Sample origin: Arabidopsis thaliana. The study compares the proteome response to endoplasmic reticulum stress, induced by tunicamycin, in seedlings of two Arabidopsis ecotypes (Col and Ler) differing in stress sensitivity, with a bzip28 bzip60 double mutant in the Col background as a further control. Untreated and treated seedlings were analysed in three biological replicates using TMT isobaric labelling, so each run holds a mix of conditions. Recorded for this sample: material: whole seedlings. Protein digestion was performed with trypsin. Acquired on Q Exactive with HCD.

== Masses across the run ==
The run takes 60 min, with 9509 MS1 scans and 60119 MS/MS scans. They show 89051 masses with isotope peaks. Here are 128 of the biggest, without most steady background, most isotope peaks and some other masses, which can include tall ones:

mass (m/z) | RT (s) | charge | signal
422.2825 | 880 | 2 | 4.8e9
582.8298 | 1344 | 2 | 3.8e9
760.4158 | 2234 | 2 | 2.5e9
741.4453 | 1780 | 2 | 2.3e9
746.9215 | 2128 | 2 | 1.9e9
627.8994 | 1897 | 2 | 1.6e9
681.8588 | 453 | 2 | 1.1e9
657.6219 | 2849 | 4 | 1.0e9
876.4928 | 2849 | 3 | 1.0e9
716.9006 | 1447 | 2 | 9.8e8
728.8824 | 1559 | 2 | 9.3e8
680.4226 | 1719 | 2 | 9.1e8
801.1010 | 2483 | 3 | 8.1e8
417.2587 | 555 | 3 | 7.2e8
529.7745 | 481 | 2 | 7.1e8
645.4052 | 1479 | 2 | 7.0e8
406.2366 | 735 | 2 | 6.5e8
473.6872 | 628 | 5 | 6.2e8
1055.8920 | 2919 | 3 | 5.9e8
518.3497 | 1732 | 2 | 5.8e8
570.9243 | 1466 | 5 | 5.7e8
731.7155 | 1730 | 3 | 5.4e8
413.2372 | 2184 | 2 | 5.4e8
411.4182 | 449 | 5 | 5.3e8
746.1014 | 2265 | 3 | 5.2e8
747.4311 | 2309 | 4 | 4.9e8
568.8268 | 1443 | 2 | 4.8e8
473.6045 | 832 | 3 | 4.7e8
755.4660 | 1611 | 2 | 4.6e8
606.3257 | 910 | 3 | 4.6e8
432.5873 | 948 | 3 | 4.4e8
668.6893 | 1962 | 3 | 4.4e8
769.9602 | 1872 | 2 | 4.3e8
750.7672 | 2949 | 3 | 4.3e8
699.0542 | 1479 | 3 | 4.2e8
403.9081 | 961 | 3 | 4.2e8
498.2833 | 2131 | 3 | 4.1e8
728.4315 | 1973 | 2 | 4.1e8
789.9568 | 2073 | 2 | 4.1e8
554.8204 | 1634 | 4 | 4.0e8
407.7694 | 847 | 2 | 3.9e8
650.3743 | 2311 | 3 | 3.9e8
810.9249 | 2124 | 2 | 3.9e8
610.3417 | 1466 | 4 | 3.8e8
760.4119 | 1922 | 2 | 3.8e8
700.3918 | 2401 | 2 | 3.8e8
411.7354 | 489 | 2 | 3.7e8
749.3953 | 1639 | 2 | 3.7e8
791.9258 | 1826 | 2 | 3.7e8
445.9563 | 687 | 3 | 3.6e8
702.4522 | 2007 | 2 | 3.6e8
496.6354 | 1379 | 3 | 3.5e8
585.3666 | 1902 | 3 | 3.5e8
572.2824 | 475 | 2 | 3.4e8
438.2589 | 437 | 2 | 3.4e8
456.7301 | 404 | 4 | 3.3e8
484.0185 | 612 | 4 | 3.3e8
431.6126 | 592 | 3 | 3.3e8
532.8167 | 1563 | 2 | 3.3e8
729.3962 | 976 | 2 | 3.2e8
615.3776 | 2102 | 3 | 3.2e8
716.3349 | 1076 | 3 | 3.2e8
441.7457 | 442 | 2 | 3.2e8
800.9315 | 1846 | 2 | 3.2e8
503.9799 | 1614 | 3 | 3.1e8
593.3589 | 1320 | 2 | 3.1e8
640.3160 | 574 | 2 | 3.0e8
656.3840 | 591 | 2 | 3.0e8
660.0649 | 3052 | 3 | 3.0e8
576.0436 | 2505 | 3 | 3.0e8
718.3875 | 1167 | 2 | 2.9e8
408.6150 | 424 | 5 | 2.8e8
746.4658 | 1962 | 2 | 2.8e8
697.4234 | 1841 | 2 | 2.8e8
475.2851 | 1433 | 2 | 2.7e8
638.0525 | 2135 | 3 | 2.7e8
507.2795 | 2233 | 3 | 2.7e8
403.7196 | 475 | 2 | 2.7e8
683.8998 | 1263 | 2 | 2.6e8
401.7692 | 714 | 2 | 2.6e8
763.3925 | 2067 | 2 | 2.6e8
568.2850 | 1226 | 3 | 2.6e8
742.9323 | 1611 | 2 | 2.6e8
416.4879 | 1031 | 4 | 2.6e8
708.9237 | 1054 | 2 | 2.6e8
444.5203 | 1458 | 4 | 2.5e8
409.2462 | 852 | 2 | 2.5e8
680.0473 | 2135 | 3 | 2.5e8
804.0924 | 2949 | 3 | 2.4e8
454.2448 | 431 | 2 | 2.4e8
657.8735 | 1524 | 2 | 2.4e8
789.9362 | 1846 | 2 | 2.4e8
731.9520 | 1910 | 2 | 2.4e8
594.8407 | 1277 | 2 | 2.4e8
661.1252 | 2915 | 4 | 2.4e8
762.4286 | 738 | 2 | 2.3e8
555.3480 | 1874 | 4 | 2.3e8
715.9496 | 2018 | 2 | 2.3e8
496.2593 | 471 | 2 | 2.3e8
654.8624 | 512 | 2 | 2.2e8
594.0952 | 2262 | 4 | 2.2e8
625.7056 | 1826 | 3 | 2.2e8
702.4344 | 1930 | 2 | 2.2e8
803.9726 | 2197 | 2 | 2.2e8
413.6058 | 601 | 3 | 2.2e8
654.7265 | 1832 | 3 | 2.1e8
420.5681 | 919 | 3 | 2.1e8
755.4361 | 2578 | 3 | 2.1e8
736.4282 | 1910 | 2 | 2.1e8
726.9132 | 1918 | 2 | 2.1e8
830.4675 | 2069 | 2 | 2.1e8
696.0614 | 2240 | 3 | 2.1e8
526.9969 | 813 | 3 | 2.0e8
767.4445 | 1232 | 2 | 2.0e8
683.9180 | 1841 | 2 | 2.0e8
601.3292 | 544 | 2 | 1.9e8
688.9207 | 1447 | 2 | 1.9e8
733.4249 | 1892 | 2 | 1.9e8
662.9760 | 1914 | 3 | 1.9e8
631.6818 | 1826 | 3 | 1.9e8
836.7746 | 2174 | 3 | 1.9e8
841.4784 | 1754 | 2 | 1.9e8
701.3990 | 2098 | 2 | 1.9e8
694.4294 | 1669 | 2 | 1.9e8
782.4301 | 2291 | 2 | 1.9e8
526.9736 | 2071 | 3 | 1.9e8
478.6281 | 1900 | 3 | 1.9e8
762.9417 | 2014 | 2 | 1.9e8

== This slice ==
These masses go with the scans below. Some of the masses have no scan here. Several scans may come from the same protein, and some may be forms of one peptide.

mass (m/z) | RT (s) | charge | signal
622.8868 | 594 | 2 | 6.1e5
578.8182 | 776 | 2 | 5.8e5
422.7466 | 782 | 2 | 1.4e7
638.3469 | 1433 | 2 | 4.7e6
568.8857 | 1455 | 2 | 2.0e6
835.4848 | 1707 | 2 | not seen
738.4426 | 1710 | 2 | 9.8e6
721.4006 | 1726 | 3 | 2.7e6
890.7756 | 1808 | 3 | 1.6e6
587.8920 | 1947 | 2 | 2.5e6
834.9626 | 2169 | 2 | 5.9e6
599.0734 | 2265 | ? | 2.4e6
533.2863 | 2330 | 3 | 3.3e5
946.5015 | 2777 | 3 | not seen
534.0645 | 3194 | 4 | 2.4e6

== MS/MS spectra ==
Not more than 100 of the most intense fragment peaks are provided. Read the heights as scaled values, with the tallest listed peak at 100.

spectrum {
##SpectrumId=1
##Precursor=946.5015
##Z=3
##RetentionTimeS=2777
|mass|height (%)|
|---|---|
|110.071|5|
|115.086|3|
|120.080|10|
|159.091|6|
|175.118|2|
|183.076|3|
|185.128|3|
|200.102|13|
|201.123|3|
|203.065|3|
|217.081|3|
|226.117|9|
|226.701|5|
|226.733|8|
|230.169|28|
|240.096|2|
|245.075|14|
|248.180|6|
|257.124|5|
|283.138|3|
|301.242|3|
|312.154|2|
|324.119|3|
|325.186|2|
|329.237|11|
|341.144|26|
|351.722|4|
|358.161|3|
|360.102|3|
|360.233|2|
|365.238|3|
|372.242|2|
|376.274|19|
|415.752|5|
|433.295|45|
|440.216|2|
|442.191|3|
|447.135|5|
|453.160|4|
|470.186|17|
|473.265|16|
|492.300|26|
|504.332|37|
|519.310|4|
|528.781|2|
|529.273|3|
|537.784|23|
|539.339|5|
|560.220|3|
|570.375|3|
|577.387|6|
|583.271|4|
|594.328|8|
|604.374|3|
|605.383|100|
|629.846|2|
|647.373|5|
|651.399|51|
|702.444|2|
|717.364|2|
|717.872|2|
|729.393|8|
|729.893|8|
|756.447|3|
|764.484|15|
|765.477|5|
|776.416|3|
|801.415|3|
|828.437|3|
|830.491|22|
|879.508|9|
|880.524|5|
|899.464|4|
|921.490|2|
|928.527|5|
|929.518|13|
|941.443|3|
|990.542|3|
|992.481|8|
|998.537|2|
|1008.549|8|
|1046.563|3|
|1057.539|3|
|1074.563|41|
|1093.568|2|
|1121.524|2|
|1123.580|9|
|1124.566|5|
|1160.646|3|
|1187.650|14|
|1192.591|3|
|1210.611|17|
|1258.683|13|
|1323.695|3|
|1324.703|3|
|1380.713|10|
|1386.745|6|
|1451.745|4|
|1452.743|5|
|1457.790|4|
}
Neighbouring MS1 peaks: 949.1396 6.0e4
Best match: (+229.16)-VYLPQDELAQAGLSDEDIFAGK(+229.16)
ID confidence: secure, 99%
Marked peaks:
* 376.274 = y1 +K(+229.16)
* 433.295 = y2 +G
* 504.332 = y3 +A
* 651.399 = y4 +F
* 764.484 = y5 +I
* 879.508 = y6 +D
* 1008.549 = y7 +E
* 1123.580 = y8 +D
* 1210.611 = y9 +S
* 1323.695 = y10 +L
* 1380.713 = y11 +G
* 1451.745 = y12 +A
* 329.237 = b1 +(+229.16)-V
* 492.300 = b2 +Y
* 605.383 = b3 +L
* 830.491 = b5 +PQ
* 1074.563 = b7 +DE
* 1187.650 = b8 +L
* 1258.683 = b9 +A
* 1386.745 = b10 +Q
* 1457.790 = b11 +A
* 990.542 = y7-H2O
* 1192.591 = y9-H2O
* 717.872 = y12-NH3++
* 1057.539 = b7-NH3
* 301.242 = a1
* 577.387 = a3
* 1046.563 = a7
* 185.128 = int LA
* 200.102 = int AQ
* 201.123 = int LS
* 203.065 = int SD
* 217.081 = int DE-CO
* 226.117 = int PQ
* 245.075 = int DE
* 257.124 = int QAG
* 341.144 = int PQD
* 358.161 = int DEL
* 360.102 = int DED
* 447.135 = int SDED
* 470.186 = int PQDE
* 583.271 = int PQDEL
* 120.080 = Imm-F
* 230.169 = cleaved tag
* 765.477 = y5 isotope
* 880.524 = y6 isotope
* 1124.566 = y8 isotope
* 1324.703 = y10 isotope
* 1452.743 = y12 isotope

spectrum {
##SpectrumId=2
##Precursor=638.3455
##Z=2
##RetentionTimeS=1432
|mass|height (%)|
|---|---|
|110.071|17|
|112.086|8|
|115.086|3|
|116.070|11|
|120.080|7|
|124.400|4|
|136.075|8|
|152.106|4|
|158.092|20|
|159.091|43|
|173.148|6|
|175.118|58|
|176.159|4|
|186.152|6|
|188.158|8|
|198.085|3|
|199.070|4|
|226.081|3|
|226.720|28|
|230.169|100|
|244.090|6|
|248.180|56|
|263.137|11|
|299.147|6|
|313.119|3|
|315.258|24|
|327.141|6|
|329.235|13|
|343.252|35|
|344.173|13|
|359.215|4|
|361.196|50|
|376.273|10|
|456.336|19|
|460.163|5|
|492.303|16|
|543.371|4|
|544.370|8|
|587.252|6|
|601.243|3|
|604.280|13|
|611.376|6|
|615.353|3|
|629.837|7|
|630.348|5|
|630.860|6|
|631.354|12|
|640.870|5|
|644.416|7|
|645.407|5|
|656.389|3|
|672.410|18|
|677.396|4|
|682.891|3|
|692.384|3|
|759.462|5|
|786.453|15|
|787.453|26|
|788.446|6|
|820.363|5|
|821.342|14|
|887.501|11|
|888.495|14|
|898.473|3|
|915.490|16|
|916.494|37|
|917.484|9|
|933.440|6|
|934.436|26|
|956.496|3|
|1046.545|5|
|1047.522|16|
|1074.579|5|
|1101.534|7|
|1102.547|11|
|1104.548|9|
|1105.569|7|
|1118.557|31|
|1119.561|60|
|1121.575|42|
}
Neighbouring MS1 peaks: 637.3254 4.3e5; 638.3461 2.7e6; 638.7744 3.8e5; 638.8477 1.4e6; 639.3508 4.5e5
Best match: (+229.16)-LLSENEWR
ID confidence: secure, 99%
Marked peaks:
* 175.118 = y1 +R
* 361.196 = y2 +W
* 604.280 = y4 +NE
* 820.363 = y6 +SE
* 933.440 = y7 +L
* 343.252 = b1 +(+229.16)-L
* 456.336 = b2 +L
* 543.371 = b3 +S
* 672.410 = b4 +E
* 786.453 = b5 +N
* 915.490 = b6 +E
* 158.092 = y1-NH3
* 344.173 = y2-NH3
* 587.252 = y4-NH3
* 898.473 = b6-NH3
* 315.258 = a1
* 644.416 = a4
* 887.501 = a6
* 629.837 = p-NH3++
* 460.163 = int SENE
* 112.086 = Imm-R-NH3
* 159.091 = Imm-W
* 230.169 = cleaved tag
* 630.348 = p-NH3++ isotope
* 630.860 = p-NH3++ 2nd isotope

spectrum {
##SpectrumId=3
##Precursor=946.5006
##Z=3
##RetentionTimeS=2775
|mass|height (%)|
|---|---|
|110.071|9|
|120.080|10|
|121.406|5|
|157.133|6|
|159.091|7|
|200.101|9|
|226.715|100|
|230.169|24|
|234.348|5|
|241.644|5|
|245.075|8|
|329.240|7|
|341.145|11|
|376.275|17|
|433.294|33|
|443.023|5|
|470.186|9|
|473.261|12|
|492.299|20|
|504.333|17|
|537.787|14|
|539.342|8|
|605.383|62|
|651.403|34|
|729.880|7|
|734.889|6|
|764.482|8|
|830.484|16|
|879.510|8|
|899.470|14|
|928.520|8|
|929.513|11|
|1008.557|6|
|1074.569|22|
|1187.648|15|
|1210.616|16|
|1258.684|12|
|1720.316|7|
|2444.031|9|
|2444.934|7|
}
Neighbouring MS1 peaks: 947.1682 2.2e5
Same precursor as scan 1 and at about the same time. The peaks in common include scan 1's y1, y2, y3, y4, y5, y6, y7 and y9.
Best match: (+229.16)-VYLPQDELAQAGLSDEDIFAGK(+229.16)
ID confidence: secure, 99%
Marked peaks:
* 376.275 = y1 +K(+229.16)
* 433.294 = y2 +G
* 504.333 = y3 +A
* 651.403 = y4 +F
* 764.482 = y5 +I
* 879.510 = y6 +D
* 1008.557 = y7 +E
* 1210.616 = y9 +SD
* 329.240 = b1 +(+229.16)-V
* 492.299 = b2 +Y
* 605.383 = b3 +L
* 830.484 = b5 +PQ
* 1074.569 = b7 +DE
* 1187.648 = b8 +L
* 1258.684 = b9 +A
* 200.101 = int AQ
* 245.075 = int DE
* 341.145 = int PQD
* 470.186 = int PQDE
* 120.080 = Imm-F
* 230.169 = cleaved tag

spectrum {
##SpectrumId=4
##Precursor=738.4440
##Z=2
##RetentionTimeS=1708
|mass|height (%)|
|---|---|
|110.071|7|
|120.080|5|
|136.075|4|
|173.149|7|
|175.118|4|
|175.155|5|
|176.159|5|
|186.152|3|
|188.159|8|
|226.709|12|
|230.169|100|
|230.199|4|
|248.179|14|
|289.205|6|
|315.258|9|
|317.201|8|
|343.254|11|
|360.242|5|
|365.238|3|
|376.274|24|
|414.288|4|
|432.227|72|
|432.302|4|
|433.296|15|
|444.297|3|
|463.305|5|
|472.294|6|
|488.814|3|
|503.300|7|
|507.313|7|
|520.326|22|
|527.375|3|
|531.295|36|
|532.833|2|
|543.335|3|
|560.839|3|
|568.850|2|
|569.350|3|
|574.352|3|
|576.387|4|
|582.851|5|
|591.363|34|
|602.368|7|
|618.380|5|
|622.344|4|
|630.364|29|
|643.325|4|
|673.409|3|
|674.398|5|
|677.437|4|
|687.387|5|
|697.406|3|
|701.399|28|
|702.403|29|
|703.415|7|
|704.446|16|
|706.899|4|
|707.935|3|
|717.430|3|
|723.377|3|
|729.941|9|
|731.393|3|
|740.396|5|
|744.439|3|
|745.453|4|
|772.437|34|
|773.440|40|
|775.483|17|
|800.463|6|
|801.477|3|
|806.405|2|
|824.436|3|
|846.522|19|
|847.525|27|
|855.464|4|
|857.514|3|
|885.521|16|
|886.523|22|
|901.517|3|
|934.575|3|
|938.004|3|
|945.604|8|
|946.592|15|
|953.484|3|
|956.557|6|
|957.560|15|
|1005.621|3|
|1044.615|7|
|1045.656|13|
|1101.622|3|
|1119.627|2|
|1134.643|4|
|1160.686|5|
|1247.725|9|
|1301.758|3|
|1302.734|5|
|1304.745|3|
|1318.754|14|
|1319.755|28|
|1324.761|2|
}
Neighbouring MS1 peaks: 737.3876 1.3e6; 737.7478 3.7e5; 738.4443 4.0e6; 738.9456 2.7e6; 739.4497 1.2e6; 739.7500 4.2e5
Best match: (+229.16)-SDVVAAIASGK(+229.16)
ID confidence: secure, 99%
Marked peaks:
* 376.274 = y1 +K(+229.16)
* 433.296 = y2 +G
* 520.326 = y3 +S
* 591.363 = y4 +A
* 704.446 = y5 +I
* 775.483 = y6 +A
* 846.522 = y7 +A
* 317.201 = b1 +(+229.16)-S
* 432.227 = b2 +D
* 531.295 = b3 +V
* 630.364 = b4 +V
* 701.399 = b5 +A
* 772.437 = b6 +A
* 885.521 = b7 +I
* 956.557 = b8 +A
* 289.205 = a1
* 503.300 = a3
* 602.368 = a4
* 673.409 = a5
* 744.439 = a6
* 857.514 = a7
* 230.169 = cleaved tag

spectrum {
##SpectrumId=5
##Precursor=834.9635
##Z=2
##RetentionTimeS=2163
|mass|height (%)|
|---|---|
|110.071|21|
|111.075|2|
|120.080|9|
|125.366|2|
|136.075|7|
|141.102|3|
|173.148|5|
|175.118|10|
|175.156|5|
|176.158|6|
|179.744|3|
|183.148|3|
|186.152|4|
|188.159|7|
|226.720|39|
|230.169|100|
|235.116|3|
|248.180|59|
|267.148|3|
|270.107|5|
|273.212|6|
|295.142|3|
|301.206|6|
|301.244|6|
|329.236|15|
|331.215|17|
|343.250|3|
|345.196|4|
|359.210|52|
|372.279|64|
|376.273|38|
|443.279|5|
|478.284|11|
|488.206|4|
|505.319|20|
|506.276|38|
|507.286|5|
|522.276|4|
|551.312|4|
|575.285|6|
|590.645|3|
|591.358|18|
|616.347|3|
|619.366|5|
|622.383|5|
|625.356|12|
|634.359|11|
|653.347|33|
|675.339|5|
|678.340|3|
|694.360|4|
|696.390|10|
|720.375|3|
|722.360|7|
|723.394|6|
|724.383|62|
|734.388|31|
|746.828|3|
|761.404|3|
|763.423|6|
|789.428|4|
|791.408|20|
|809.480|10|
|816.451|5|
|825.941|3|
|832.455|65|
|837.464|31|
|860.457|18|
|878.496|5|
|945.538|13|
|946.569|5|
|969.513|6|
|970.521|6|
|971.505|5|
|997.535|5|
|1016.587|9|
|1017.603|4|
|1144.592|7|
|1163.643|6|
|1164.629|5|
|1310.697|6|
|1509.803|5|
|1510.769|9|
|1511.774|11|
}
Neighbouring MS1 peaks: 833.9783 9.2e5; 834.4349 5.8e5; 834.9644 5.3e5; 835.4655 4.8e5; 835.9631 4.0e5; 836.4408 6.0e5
Best match: (+229.16)-EFFALPTEEK(+229.16)
ID confidence: secure, 99%
Marked peaks:
* 376.273 = y1 +K(+229.16)
* 505.319 = y2 +E
* 634.359 = y3 +E
* 832.455 = y5 +PT
* 945.538 = y6 +L
* 1016.587 = y7 +A
* 1163.643 = y8 +F
* 1310.697 = y9 +F
* 359.210 = b1 +(+229.16)-E
* 506.276 = b2 +F
* 653.347 = b3 +F
* 724.383 = b4 +A
* 837.464 = b5 +L
* 616.347 = y3-H2O
* 331.215 = a1
* 478.284 = a2
* 625.356 = a3
* 696.390 = a4
* 809.480 = a5
* 825.941 = p-H2O++
* 267.148 = int FF-CO
* 295.142 = int FF
* 120.080 = Imm-F
* 230.169 = cleaved tag
* 507.286 = b2 isotope
* 1017.603 = y7 isotope
* 1164.629 = y8 isotope

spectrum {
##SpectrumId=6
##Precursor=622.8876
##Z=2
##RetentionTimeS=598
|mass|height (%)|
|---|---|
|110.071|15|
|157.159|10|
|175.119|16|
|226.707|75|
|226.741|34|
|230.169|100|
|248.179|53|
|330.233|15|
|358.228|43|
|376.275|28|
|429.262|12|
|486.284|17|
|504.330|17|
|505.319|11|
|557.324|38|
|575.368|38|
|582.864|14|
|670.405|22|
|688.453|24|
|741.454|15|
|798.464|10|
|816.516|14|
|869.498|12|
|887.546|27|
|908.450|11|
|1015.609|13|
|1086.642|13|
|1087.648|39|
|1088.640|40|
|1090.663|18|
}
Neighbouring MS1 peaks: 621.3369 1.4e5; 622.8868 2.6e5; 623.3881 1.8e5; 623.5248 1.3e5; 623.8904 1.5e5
Best match: (+229.16)-QAGAIAGAK(+229.16)
ID confidence: secure, 99%
Marked peaks:
* 376.275 = y1 +K(+229.16)
* 504.330 = y3 +GA
* 575.368 = y4 +A
* 688.453 = y5 +I
* 816.516 = y7 +GA
* 887.546 = y8 +A
* 358.228 = b1 +(+229.16)-Q
* 429.262 = b2 +A
* 486.284 = b3 +G
* 557.324 = b4 +A
* 670.405 = b5 +I
* 741.454 = b6 +A
* 798.464 = b7 +G
* 869.498 = b8 +A
* 330.233 = a1
* 230.169 = cleaved tag

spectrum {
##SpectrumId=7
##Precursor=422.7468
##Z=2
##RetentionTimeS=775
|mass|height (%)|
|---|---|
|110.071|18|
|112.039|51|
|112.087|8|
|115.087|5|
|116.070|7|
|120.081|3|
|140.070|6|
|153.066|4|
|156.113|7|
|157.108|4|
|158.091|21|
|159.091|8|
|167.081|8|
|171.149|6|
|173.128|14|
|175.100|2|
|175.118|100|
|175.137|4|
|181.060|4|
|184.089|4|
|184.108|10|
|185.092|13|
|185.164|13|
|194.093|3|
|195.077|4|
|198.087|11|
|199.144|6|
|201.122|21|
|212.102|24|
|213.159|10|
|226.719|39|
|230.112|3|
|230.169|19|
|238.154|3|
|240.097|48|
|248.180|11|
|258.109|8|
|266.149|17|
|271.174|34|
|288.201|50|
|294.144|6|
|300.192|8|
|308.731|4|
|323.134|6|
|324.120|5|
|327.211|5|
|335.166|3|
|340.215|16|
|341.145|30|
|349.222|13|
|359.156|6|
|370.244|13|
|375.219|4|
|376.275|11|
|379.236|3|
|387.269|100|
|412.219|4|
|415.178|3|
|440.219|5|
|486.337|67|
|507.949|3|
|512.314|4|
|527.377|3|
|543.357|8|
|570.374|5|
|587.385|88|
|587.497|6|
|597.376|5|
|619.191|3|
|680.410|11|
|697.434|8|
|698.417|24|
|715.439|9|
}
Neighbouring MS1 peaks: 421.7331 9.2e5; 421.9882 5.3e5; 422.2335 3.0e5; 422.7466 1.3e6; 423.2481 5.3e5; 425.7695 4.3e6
Best match: (+42.01)-SQTVVLR
ID confidence: probable, 90%
Other contenders: (+42.01)-SQTVVIR (outside chance, 10%)
The I/L forms fit the peaks equally well.
Marked peaks under the best match:
* 175.118 = y1 +R
* 288.201 = y2 +L
* 387.269 = y3 +V
* 486.337 = y4 +V
* 587.385 = y5 +T
* 715.439 = y6 +Q
* 258.109 = b2 +(+42.01)-SQ
* 359.156 = b3 +T
* 157.108 = y1-H2O
* 158.091 = y1-NH3
* 271.174 = y2-NH3
* 370.244 = y3-NH3
* 697.434 = y6-H2O
* 698.417 = y6-NH3
* 349.222 = y6-H2O++
* 240.097 = b2-H2O
* 341.145 = b3-H2O
* 230.112 = a2
* 171.149 = int VV-CO
* 173.128 = int TV-CO
* 185.164 = int VL-CO
* 199.144 = int VV
* 201.122 = int TV
* 213.159 = int VL
* 300.192 = int TVV
* 112.087 = Imm-R-NH3

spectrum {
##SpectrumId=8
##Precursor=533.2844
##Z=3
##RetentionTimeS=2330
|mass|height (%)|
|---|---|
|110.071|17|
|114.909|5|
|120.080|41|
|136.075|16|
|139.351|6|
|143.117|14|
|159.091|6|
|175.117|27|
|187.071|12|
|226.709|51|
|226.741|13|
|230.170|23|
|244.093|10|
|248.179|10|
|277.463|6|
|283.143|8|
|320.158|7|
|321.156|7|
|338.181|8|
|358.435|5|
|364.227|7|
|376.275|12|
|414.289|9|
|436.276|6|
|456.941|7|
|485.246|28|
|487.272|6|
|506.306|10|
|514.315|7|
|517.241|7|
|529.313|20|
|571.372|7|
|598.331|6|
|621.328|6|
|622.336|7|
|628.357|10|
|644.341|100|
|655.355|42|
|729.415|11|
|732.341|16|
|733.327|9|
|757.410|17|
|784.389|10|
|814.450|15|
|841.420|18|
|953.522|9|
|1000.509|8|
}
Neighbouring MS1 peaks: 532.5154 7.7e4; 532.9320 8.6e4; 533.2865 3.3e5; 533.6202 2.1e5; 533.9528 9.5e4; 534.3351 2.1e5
Best match: (+229.16)-ALDDLGEGIFYR
ID confidence: secure, 99%
Marked peaks:
* 175.117 = y1 +R
* 338.181 = y2 +Y
* 485.246 = y3 +F
* 598.331 = y4 +I
* 655.355 = y5 +G
* 784.389 = y6 +E
* 841.420 = y7 +G
* 414.289 = b2 +(+229.16)-AL
* 529.313 = b3 +D
* 644.341 = b4 +D
* 757.410 = b5 +L
* 814.450 = b6 +G
* 1000.509 = b8 +EG
* 321.156 = y2-NH3
* 187.071 = int GE
* 244.093 = int GEG
* 120.080 = Imm-F
* 136.075 = Imm-Y
* 230.170 = cleaved tag

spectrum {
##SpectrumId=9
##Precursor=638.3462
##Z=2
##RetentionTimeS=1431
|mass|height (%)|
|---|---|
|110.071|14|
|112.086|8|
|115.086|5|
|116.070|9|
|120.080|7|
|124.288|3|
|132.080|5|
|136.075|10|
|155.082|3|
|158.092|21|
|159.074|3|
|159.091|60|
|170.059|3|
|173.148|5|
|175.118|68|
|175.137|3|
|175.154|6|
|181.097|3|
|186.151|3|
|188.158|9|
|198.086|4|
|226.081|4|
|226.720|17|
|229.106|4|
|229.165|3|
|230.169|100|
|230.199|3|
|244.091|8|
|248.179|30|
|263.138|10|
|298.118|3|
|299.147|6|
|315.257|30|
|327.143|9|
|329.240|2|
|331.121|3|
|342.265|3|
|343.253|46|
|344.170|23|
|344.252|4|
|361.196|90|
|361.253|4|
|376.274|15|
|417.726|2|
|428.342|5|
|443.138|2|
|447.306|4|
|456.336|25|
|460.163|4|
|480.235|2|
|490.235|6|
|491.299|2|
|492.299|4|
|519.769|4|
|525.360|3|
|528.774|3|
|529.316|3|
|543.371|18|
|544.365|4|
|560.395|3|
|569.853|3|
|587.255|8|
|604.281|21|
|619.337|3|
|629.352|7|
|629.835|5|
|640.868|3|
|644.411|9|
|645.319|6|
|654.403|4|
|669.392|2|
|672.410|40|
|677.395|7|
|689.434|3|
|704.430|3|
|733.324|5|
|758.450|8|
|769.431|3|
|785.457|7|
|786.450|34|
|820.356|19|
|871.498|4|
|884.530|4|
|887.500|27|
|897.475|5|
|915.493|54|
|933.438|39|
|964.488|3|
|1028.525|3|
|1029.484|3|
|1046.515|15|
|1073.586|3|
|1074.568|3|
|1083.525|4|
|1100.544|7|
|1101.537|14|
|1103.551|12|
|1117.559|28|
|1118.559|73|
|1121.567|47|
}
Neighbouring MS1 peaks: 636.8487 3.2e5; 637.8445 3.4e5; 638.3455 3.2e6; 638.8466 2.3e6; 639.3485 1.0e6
Same precursor as scan 2 and at about the same time. Recurring here: scan 2's b4, b5, b6, y1, y2, y4, y6 and y7.
Best match: (+229.16)-LLSENEWR
ID confidence: secure, 99%
Marked peaks:
* 175.118 = y1 +R
* 361.196 = y2 +W
* 490.235 = y3 +E
* 604.281 = y4 +N
* 733.324 = y5 +E
* 820.356 = y6 +S
* 933.438 = y7 +L
* 343.253 = b1 +(+229.16)-L
* 456.336 = b2 +L
* 543.371 = b3 +S
* 672.410 = b4 +E
* 786.450 = b5 +N
* 915.493 = b6 +E
* 158.092 = y1-NH3
* 344.170 = y2-NH3
* 587.255 = y4-NH3
* 525.360 = b3-H2O
* 654.403 = b4-H2O
* 769.431 = b5-NH3
* 897.475 = b6-H2O
* 315.257 = a1
* 428.342 = a2
* 644.411 = a4
* 758.450 = a5
* 887.500 = a6
* 629.835 = p-NH3++
* 226.081 = int EN-H2O
* 244.091 = int EN
* 331.121 = int SEN
* 460.163 = int SENE
* 112.086 = Imm-R-NH3
* 159.091 = Imm-W
* 230.169 = cleaved tag
* 344.252 = b1 isotope
* 544.365 = b3 isotope

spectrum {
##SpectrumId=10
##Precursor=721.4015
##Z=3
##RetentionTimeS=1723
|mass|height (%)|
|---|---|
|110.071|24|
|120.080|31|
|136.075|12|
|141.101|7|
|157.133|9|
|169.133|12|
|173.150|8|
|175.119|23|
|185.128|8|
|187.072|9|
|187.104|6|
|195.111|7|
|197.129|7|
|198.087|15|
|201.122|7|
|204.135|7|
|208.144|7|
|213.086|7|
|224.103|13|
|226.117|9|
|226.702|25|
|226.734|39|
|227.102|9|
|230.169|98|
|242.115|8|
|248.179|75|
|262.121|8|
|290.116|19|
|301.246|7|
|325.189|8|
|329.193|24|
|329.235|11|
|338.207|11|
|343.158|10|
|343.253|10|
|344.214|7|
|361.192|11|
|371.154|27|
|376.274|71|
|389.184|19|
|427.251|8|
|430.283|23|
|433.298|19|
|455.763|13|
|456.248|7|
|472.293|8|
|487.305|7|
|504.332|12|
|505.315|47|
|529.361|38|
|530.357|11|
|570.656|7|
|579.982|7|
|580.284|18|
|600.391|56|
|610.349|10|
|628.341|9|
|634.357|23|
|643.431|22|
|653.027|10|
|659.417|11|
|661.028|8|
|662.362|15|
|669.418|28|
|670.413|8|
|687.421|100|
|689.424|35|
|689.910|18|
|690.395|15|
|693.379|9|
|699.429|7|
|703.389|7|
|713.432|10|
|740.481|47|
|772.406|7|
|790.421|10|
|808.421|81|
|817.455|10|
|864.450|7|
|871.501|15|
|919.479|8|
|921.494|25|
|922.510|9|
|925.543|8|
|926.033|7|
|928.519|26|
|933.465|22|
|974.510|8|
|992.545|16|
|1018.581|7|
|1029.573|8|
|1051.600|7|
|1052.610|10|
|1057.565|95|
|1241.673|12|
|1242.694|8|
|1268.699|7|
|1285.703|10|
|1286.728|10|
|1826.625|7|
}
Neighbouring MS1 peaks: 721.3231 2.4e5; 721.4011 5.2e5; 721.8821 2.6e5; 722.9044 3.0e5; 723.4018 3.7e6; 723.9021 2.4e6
Best match: (+229.16)-SLVASPSGEIALSSEEK(+229.16)
ID confidence: secure, 99%
Marked peaks:
* 376.274 = y1 +K(+229.16)
* 505.315 = y2 +E
* 634.357 = y3 +E
* 361.192 = y4++ +S
* 808.421 = y5 +S
* 921.494 = y6 +L
* 992.545 = y7 +A
* 430.283 = b2 +(+229.16)-SL
* 529.361 = b3 +V
* 600.391 = b4 +A
* 687.421 = b5 +S
* 871.501 = b7 +PS
* 928.519 = b8 +G
* 1057.565 = b9 +E
* 1241.673 = b11 +IA
* 487.305 = y2-H2O
* 703.389 = y4-H2O
* 790.421 = y5-H2O
* 974.510 = y7-H2O
* 669.418 = b5-H2O
* 659.417 = a5
* 1029.573 = a9
* 224.103 = int PSG-H2O
* 242.115 = int PSG
* 343.158 = int ASPS
* 371.154 = int PSGE
* 427.251 = int EIAL
* 230.169 = cleaved tag
* 530.357 = b3 isotope
* 670.413 = b5-H2O isotope
* 922.510 = y6 isotope
* 1242.694 = b11 isotope

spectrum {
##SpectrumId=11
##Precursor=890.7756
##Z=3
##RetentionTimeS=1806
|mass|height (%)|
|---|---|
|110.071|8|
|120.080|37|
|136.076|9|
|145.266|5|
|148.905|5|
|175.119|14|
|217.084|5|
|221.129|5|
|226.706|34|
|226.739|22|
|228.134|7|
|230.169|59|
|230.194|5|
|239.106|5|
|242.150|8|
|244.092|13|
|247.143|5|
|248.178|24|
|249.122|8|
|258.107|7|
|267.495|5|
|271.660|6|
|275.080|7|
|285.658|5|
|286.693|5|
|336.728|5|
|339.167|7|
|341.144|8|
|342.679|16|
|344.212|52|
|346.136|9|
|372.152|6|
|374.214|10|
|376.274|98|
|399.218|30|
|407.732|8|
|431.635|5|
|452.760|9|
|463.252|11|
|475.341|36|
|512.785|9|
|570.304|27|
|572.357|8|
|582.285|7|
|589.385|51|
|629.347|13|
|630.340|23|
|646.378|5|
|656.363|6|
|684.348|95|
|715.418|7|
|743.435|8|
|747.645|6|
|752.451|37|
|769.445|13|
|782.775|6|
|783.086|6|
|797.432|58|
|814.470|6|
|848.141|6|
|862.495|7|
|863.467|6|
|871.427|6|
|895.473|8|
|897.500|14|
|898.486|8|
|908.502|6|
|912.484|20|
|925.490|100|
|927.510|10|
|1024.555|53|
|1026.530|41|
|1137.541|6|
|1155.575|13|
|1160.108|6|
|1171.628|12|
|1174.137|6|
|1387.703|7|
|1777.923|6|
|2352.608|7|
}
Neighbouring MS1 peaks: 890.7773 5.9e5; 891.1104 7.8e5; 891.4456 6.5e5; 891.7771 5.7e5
Best match: (+229.16)-NPENLQVFTDQENC(+57.02)YNVK(+229.16)
ID confidence: secure, 99%
Marked peaks:
* 376.274 = y1 +K(+229.16)
* 475.341 = y2 +V
* 589.385 = y3 +N
* 752.451 = y4 +Y
* 912.484 = y5 +C(+57.02)
* 1026.530 = y6 +N
* 1155.575 = y7 +E
* 344.212 = b1 +(+229.16)-N
* 570.304 = b3 +PE
* 684.348 = b4 +N
* 797.432 = b5 +L
* 925.490 = b6 +Q
* 1024.555 = b7 +V
* 1171.628 = b8 +F
* 1387.703 = b10 +TD
* 572.357 = y3-NH3
* 1137.541 = y7-H2O
* 656.363 = a4
* 769.445 = a5
* 897.500 = a6
* 217.084 = int TD
* 221.129 = int FT-CO
* 228.134 = int NL
* 242.150 = int LQ
* 244.092 = int EN
* 247.143 = int VF
* 249.122 = int FT
* 258.107 = int QE
* 275.080 = int NC(+57.02)
* 341.144 = int PEN
* 372.152 = int QEN
* 582.285 = int PENLQ
* 120.080 = Imm-F
* 136.076 = Imm-Y
* 230.169 = cleaved tag

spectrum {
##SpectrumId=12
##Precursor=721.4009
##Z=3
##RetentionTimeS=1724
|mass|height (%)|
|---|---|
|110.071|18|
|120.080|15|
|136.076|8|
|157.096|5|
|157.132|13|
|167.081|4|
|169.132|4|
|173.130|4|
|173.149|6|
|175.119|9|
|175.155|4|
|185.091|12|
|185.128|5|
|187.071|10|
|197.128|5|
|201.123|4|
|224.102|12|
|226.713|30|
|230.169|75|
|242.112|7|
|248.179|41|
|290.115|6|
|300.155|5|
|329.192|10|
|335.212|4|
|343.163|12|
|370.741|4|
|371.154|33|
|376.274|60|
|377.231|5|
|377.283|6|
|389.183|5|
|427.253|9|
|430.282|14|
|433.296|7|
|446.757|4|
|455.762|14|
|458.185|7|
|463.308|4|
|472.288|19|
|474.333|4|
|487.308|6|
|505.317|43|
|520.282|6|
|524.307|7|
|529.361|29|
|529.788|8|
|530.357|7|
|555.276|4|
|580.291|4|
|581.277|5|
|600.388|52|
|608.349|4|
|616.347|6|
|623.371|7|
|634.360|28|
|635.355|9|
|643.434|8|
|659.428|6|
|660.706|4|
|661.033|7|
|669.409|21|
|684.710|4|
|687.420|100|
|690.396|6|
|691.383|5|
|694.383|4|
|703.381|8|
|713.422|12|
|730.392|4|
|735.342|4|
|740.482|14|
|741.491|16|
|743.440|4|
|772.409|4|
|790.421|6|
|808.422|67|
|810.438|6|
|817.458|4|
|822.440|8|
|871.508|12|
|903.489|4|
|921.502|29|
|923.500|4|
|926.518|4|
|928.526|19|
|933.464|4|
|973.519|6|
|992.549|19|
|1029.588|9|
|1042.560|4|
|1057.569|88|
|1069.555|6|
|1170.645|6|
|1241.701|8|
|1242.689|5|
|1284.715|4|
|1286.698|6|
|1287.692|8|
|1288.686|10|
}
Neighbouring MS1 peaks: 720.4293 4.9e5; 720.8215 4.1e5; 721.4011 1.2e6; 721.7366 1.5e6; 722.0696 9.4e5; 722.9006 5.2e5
Same precursor as scan 10 and at about the same time. Recurring here: that scan's b8, b9, y1, y2, y3, y5, y6 and y7.
Best match: (+229.16)-SLVASPSGEIALSSEEK(+229.16)
ID confidence: secure, 99%
Marked peaks:
* 376.274 = y1 +K(+229.16)
* 505.317 = y2 +E
* 634.360 = y3 +E
* 808.422 = y5 +SS
* 921.502 = y6 +L
* 992.549 = y7 +A
* 923.500 = y16++
* 430.282 = b2 +(+229.16)-SL
* 529.361 = b3 +V
* 600.388 = b4 +A
* 687.420 = b5 +S
* 871.508 = b7 +PS
* 928.526 = b8 +G
* 1057.569 = b9 +E
* 1170.645 = b10 +I
* 1241.701 = b11 +A
* 487.308 = y2-H2O
* 616.347 = y3-H2O
* 703.381 = y4-H2O
* 790.421 = y5-H2O
* 903.489 = y6-H2O
* 669.409 = b5-H2O
* 659.428 = a5
* 1029.588 = a9
* 157.096 = int SP-CO
* 157.132 = int IA-CO
* 167.081 = int SP-H2O
* 173.130 = int LS-CO
* 185.091 = int SP
* 185.128 = int IA
* 187.071 = int GE
* 201.123 = int LS
* 224.102 = int PSG-H2O
* 242.112 = int PSG
* 300.155 = int GEI
* 343.163 = int ASPS
* 371.154 = int PSGE
* 427.253 = int EIAL
* 555.276 = int PSGEIA
* 230.169 = cleaved tag
* 377.283 = y1 isotope
* 530.357 = b3 isotope
* 635.355 = y3 isotope
* 1242.689 = b11 isotope

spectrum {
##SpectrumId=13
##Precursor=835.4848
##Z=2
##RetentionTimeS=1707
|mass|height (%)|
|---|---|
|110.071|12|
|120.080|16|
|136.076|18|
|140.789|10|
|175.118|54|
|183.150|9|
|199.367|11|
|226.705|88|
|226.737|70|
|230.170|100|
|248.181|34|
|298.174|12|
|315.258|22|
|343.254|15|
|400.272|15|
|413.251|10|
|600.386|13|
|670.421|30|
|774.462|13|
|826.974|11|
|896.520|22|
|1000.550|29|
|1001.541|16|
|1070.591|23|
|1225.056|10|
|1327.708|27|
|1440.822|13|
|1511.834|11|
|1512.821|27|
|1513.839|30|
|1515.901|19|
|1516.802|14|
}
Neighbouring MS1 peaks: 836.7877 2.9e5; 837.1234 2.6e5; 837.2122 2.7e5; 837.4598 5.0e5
Best match: (+229.16)-LGTVSSPEPISVVR
ID confidence: probable, 90%
Marked peaks:
* 175.118 = y1 +R
* 670.421 = y6
* 896.520 = y8 +PE
* 1070.591 = y10 +SS
* 1327.708 = y13 +GTV
* 343.254 = b1 +(+229.16)-L
* 400.272 = b2 +G
* 600.386 = b4 +TV
* 774.462 = b6 +SS
* 1000.550 = b8 +PE
* 315.258 = a1
* 826.974 = p-NH3++
* 298.174 = int PIS
* 230.170 = cleaved tag
* 1001.541 = b8 isotope

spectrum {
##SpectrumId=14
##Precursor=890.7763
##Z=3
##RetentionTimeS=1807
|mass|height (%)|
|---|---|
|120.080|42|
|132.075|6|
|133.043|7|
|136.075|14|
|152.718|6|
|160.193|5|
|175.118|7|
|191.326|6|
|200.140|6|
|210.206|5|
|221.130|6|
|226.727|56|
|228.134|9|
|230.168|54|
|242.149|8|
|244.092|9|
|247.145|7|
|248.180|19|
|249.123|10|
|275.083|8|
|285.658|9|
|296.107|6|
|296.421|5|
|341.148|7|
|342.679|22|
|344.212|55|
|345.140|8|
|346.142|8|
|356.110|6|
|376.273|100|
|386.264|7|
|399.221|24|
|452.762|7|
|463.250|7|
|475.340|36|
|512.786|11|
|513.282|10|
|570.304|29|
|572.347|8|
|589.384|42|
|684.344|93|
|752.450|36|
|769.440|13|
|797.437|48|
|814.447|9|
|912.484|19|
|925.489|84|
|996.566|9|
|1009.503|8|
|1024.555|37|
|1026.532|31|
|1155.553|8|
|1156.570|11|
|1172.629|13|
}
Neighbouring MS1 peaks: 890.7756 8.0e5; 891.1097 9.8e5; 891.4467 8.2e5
Same precursor as scan 11 and at about the same time. Shared peaks include that scan's b7, y1, y2, y3, y4, y5, y6 and y7.
Best match: (+229.16)-NPENLQVFTDQENC(+57.02)YNVK(+229.16)
ID confidence: secure, 99%
Marked peaks:
* 376.273 = y1 +K(+229.16)
* 475.340 = y2 +V
* 589.384 = y3 +N
* 752.450 = y4 +Y
* 912.484 = y5 +C(+57.02)
* 1026.532 = y6 +N
* 1155.553 = y7 +E
* 344.212 = b1 +(+229.16)-N
* 570.304 = b3 +PE
* 684.344 = b4 +N
* 797.437 = b5 +L
* 925.489 = b6 +Q
* 1024.555 = b7 +V
* 572.347 = y3-NH3
* 1009.503 = y6-NH3
* 769.440 = a5
* 996.566 = a7
* 200.140 = int NL-CO
* 221.130 = int FT-CO
* 228.134 = int NL
* 242.149 = int LQ
* 244.092 = int EN
* 247.145 = int VF
* 249.123 = int FT
* 275.083 = int NC(+57.02)
* 341.148 = int PEN
* 345.140 = int TDQ
* 120.080 = Imm-F
* 133.043 = Imm-C(cam)
* 136.075 = Imm-Y
* 230.168 = cleaved tag

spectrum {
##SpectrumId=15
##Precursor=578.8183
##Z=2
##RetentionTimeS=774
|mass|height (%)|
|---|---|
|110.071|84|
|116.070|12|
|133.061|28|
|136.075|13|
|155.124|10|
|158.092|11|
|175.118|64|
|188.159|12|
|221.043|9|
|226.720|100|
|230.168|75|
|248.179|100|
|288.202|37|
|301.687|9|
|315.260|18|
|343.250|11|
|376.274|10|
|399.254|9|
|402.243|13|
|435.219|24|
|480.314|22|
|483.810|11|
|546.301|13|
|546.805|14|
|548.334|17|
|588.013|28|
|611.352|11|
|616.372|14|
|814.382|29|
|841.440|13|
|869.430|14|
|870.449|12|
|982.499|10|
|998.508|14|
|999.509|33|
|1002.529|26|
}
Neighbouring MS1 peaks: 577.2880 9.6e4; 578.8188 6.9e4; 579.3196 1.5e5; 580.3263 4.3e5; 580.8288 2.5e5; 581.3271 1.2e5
Best match: (+229.16)-LHMEELR
ID confidence: secure, 99%
Marked peaks:
* 175.118 = y1 +R
* 288.202 = y2 +L
* 814.382 = y6
* 343.250 = b1 +(+229.16)-L
* 480.314 = b2 +H
* 611.352 = b3 +M
* 869.430 = b5 +EE
* 435.219 = b5++
* 982.499 = b6 +L
* 158.092 = y1-NH3
* 315.260 = a1
* 841.440 = a5
* 110.071 = Imm-H
* 230.168 = cleaved tag

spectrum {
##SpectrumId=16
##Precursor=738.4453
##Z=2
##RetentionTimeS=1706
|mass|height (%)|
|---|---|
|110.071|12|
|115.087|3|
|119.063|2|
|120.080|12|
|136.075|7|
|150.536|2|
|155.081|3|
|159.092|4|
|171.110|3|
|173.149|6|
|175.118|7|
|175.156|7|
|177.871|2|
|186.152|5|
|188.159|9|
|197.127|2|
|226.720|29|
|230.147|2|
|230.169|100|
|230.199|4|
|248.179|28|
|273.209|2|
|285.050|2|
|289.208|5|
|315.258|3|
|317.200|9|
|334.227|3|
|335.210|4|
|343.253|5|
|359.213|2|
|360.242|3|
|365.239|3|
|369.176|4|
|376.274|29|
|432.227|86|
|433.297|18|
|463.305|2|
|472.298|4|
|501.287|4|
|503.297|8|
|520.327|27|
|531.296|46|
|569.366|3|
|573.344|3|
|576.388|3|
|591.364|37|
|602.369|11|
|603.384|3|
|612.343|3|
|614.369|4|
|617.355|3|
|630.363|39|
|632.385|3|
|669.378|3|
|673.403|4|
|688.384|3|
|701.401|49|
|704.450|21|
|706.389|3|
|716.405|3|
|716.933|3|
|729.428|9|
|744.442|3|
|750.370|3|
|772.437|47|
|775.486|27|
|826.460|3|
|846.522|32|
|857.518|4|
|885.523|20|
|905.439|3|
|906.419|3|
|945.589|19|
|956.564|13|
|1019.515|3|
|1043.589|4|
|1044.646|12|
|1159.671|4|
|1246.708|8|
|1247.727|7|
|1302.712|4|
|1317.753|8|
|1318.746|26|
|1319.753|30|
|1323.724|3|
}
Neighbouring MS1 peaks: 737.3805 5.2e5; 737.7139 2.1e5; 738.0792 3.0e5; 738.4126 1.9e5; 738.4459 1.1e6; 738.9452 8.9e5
Same precursor as scan 4 and at about the same time. Shared peaks include scan 4's b8, y1, y2, y3, y4, y5, y6 and y7.
Best match: (+229.16)-SDVVAAIASGK(+229.16)
ID confidence: secure, 99%
Marked peaks:
* 376.274 = y1 +K(+229.16)
* 433.297 = y2 +G
* 520.327 = y3 +S
* 591.364 = y4 +A
* 704.450 = y5 +I
* 775.486 = y6 +A
* 846.522 = y7 +A
* 945.589 = y8 +V
* 317.200 = b1 +(+229.16)-S
* 432.227 = b2 +D
* 531.296 = b3 +V
* 630.363 = b4 +V
* 701.401 = b5 +A
* 772.437 = b6 +A
* 885.523 = b7 +I
* 956.564 = b8 +A
* 1043.589 = b9 +S
* 289.208 = a1
* 503.297 = a3
* 602.369 = a4
* 673.403 = a5
* 744.442 = a6
* 857.518 = a7
* 171.110 = int VA
* 230.169 = cleaved tag

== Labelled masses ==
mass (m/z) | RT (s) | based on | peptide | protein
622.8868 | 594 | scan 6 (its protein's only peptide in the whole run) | (+229.16)-QAGAIAGAK(+229.16) | Early nodulin-93 (A0A178U994) (rests on one peptide)
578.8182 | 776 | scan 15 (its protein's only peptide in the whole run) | (+229.16)-LHMEELR | Tropomyosin (A0A654GDW6) (rests on one peptide)
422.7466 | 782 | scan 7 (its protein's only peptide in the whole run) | (+42.01)-SQTVVLR | ATX1 (rests on one peptide)
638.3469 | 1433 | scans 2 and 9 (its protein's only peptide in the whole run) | (+229.16)-LLSENEWR | CKS1 (rests on one peptide)
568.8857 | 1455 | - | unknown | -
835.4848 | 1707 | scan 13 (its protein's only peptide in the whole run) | (+229.16)-LGTVSSPEPISVVR | SWEET11 (rests on one peptide)
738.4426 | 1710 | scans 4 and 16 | (+229.16)-SDVVAAIASGK(+229.16) | LTA3
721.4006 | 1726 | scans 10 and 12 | (+229.16)-SLVASPSGEIALSSEEK(+229.16) | PSY1
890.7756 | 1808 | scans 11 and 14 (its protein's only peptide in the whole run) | (+229.16)-NPENLQVFTDQENC(+57.02)YNVK(+229.16) | AT2G44210 protein (B9DGK6) (rests on one peptide)
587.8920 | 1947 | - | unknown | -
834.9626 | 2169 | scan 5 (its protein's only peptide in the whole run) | (+229.16)-EFFALPTEEK(+229.16) | 2-oxoglutarate (2OG) and Fe(II)-dependent oxygenase superfamily protein (Q84K82) (rests on one peptide)
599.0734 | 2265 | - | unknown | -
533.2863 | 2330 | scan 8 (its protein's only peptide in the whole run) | (+229.16)-ALDDLGEGIFYR | Uncharacterized protein (A0A654FX26) (rests on one peptide)
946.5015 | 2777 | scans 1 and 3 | (+229.16)-VYLPQDELAQAGLSDEDIFAGK(+229.16) | PSY1
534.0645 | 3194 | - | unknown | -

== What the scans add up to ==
- Scans 1, 3, 10 and 12: 2 peptides of Phytoene synthase 1, chloroplastic (PSY1, P37271). These scans cover residues 72-88 and 308-329 of its 422 residues.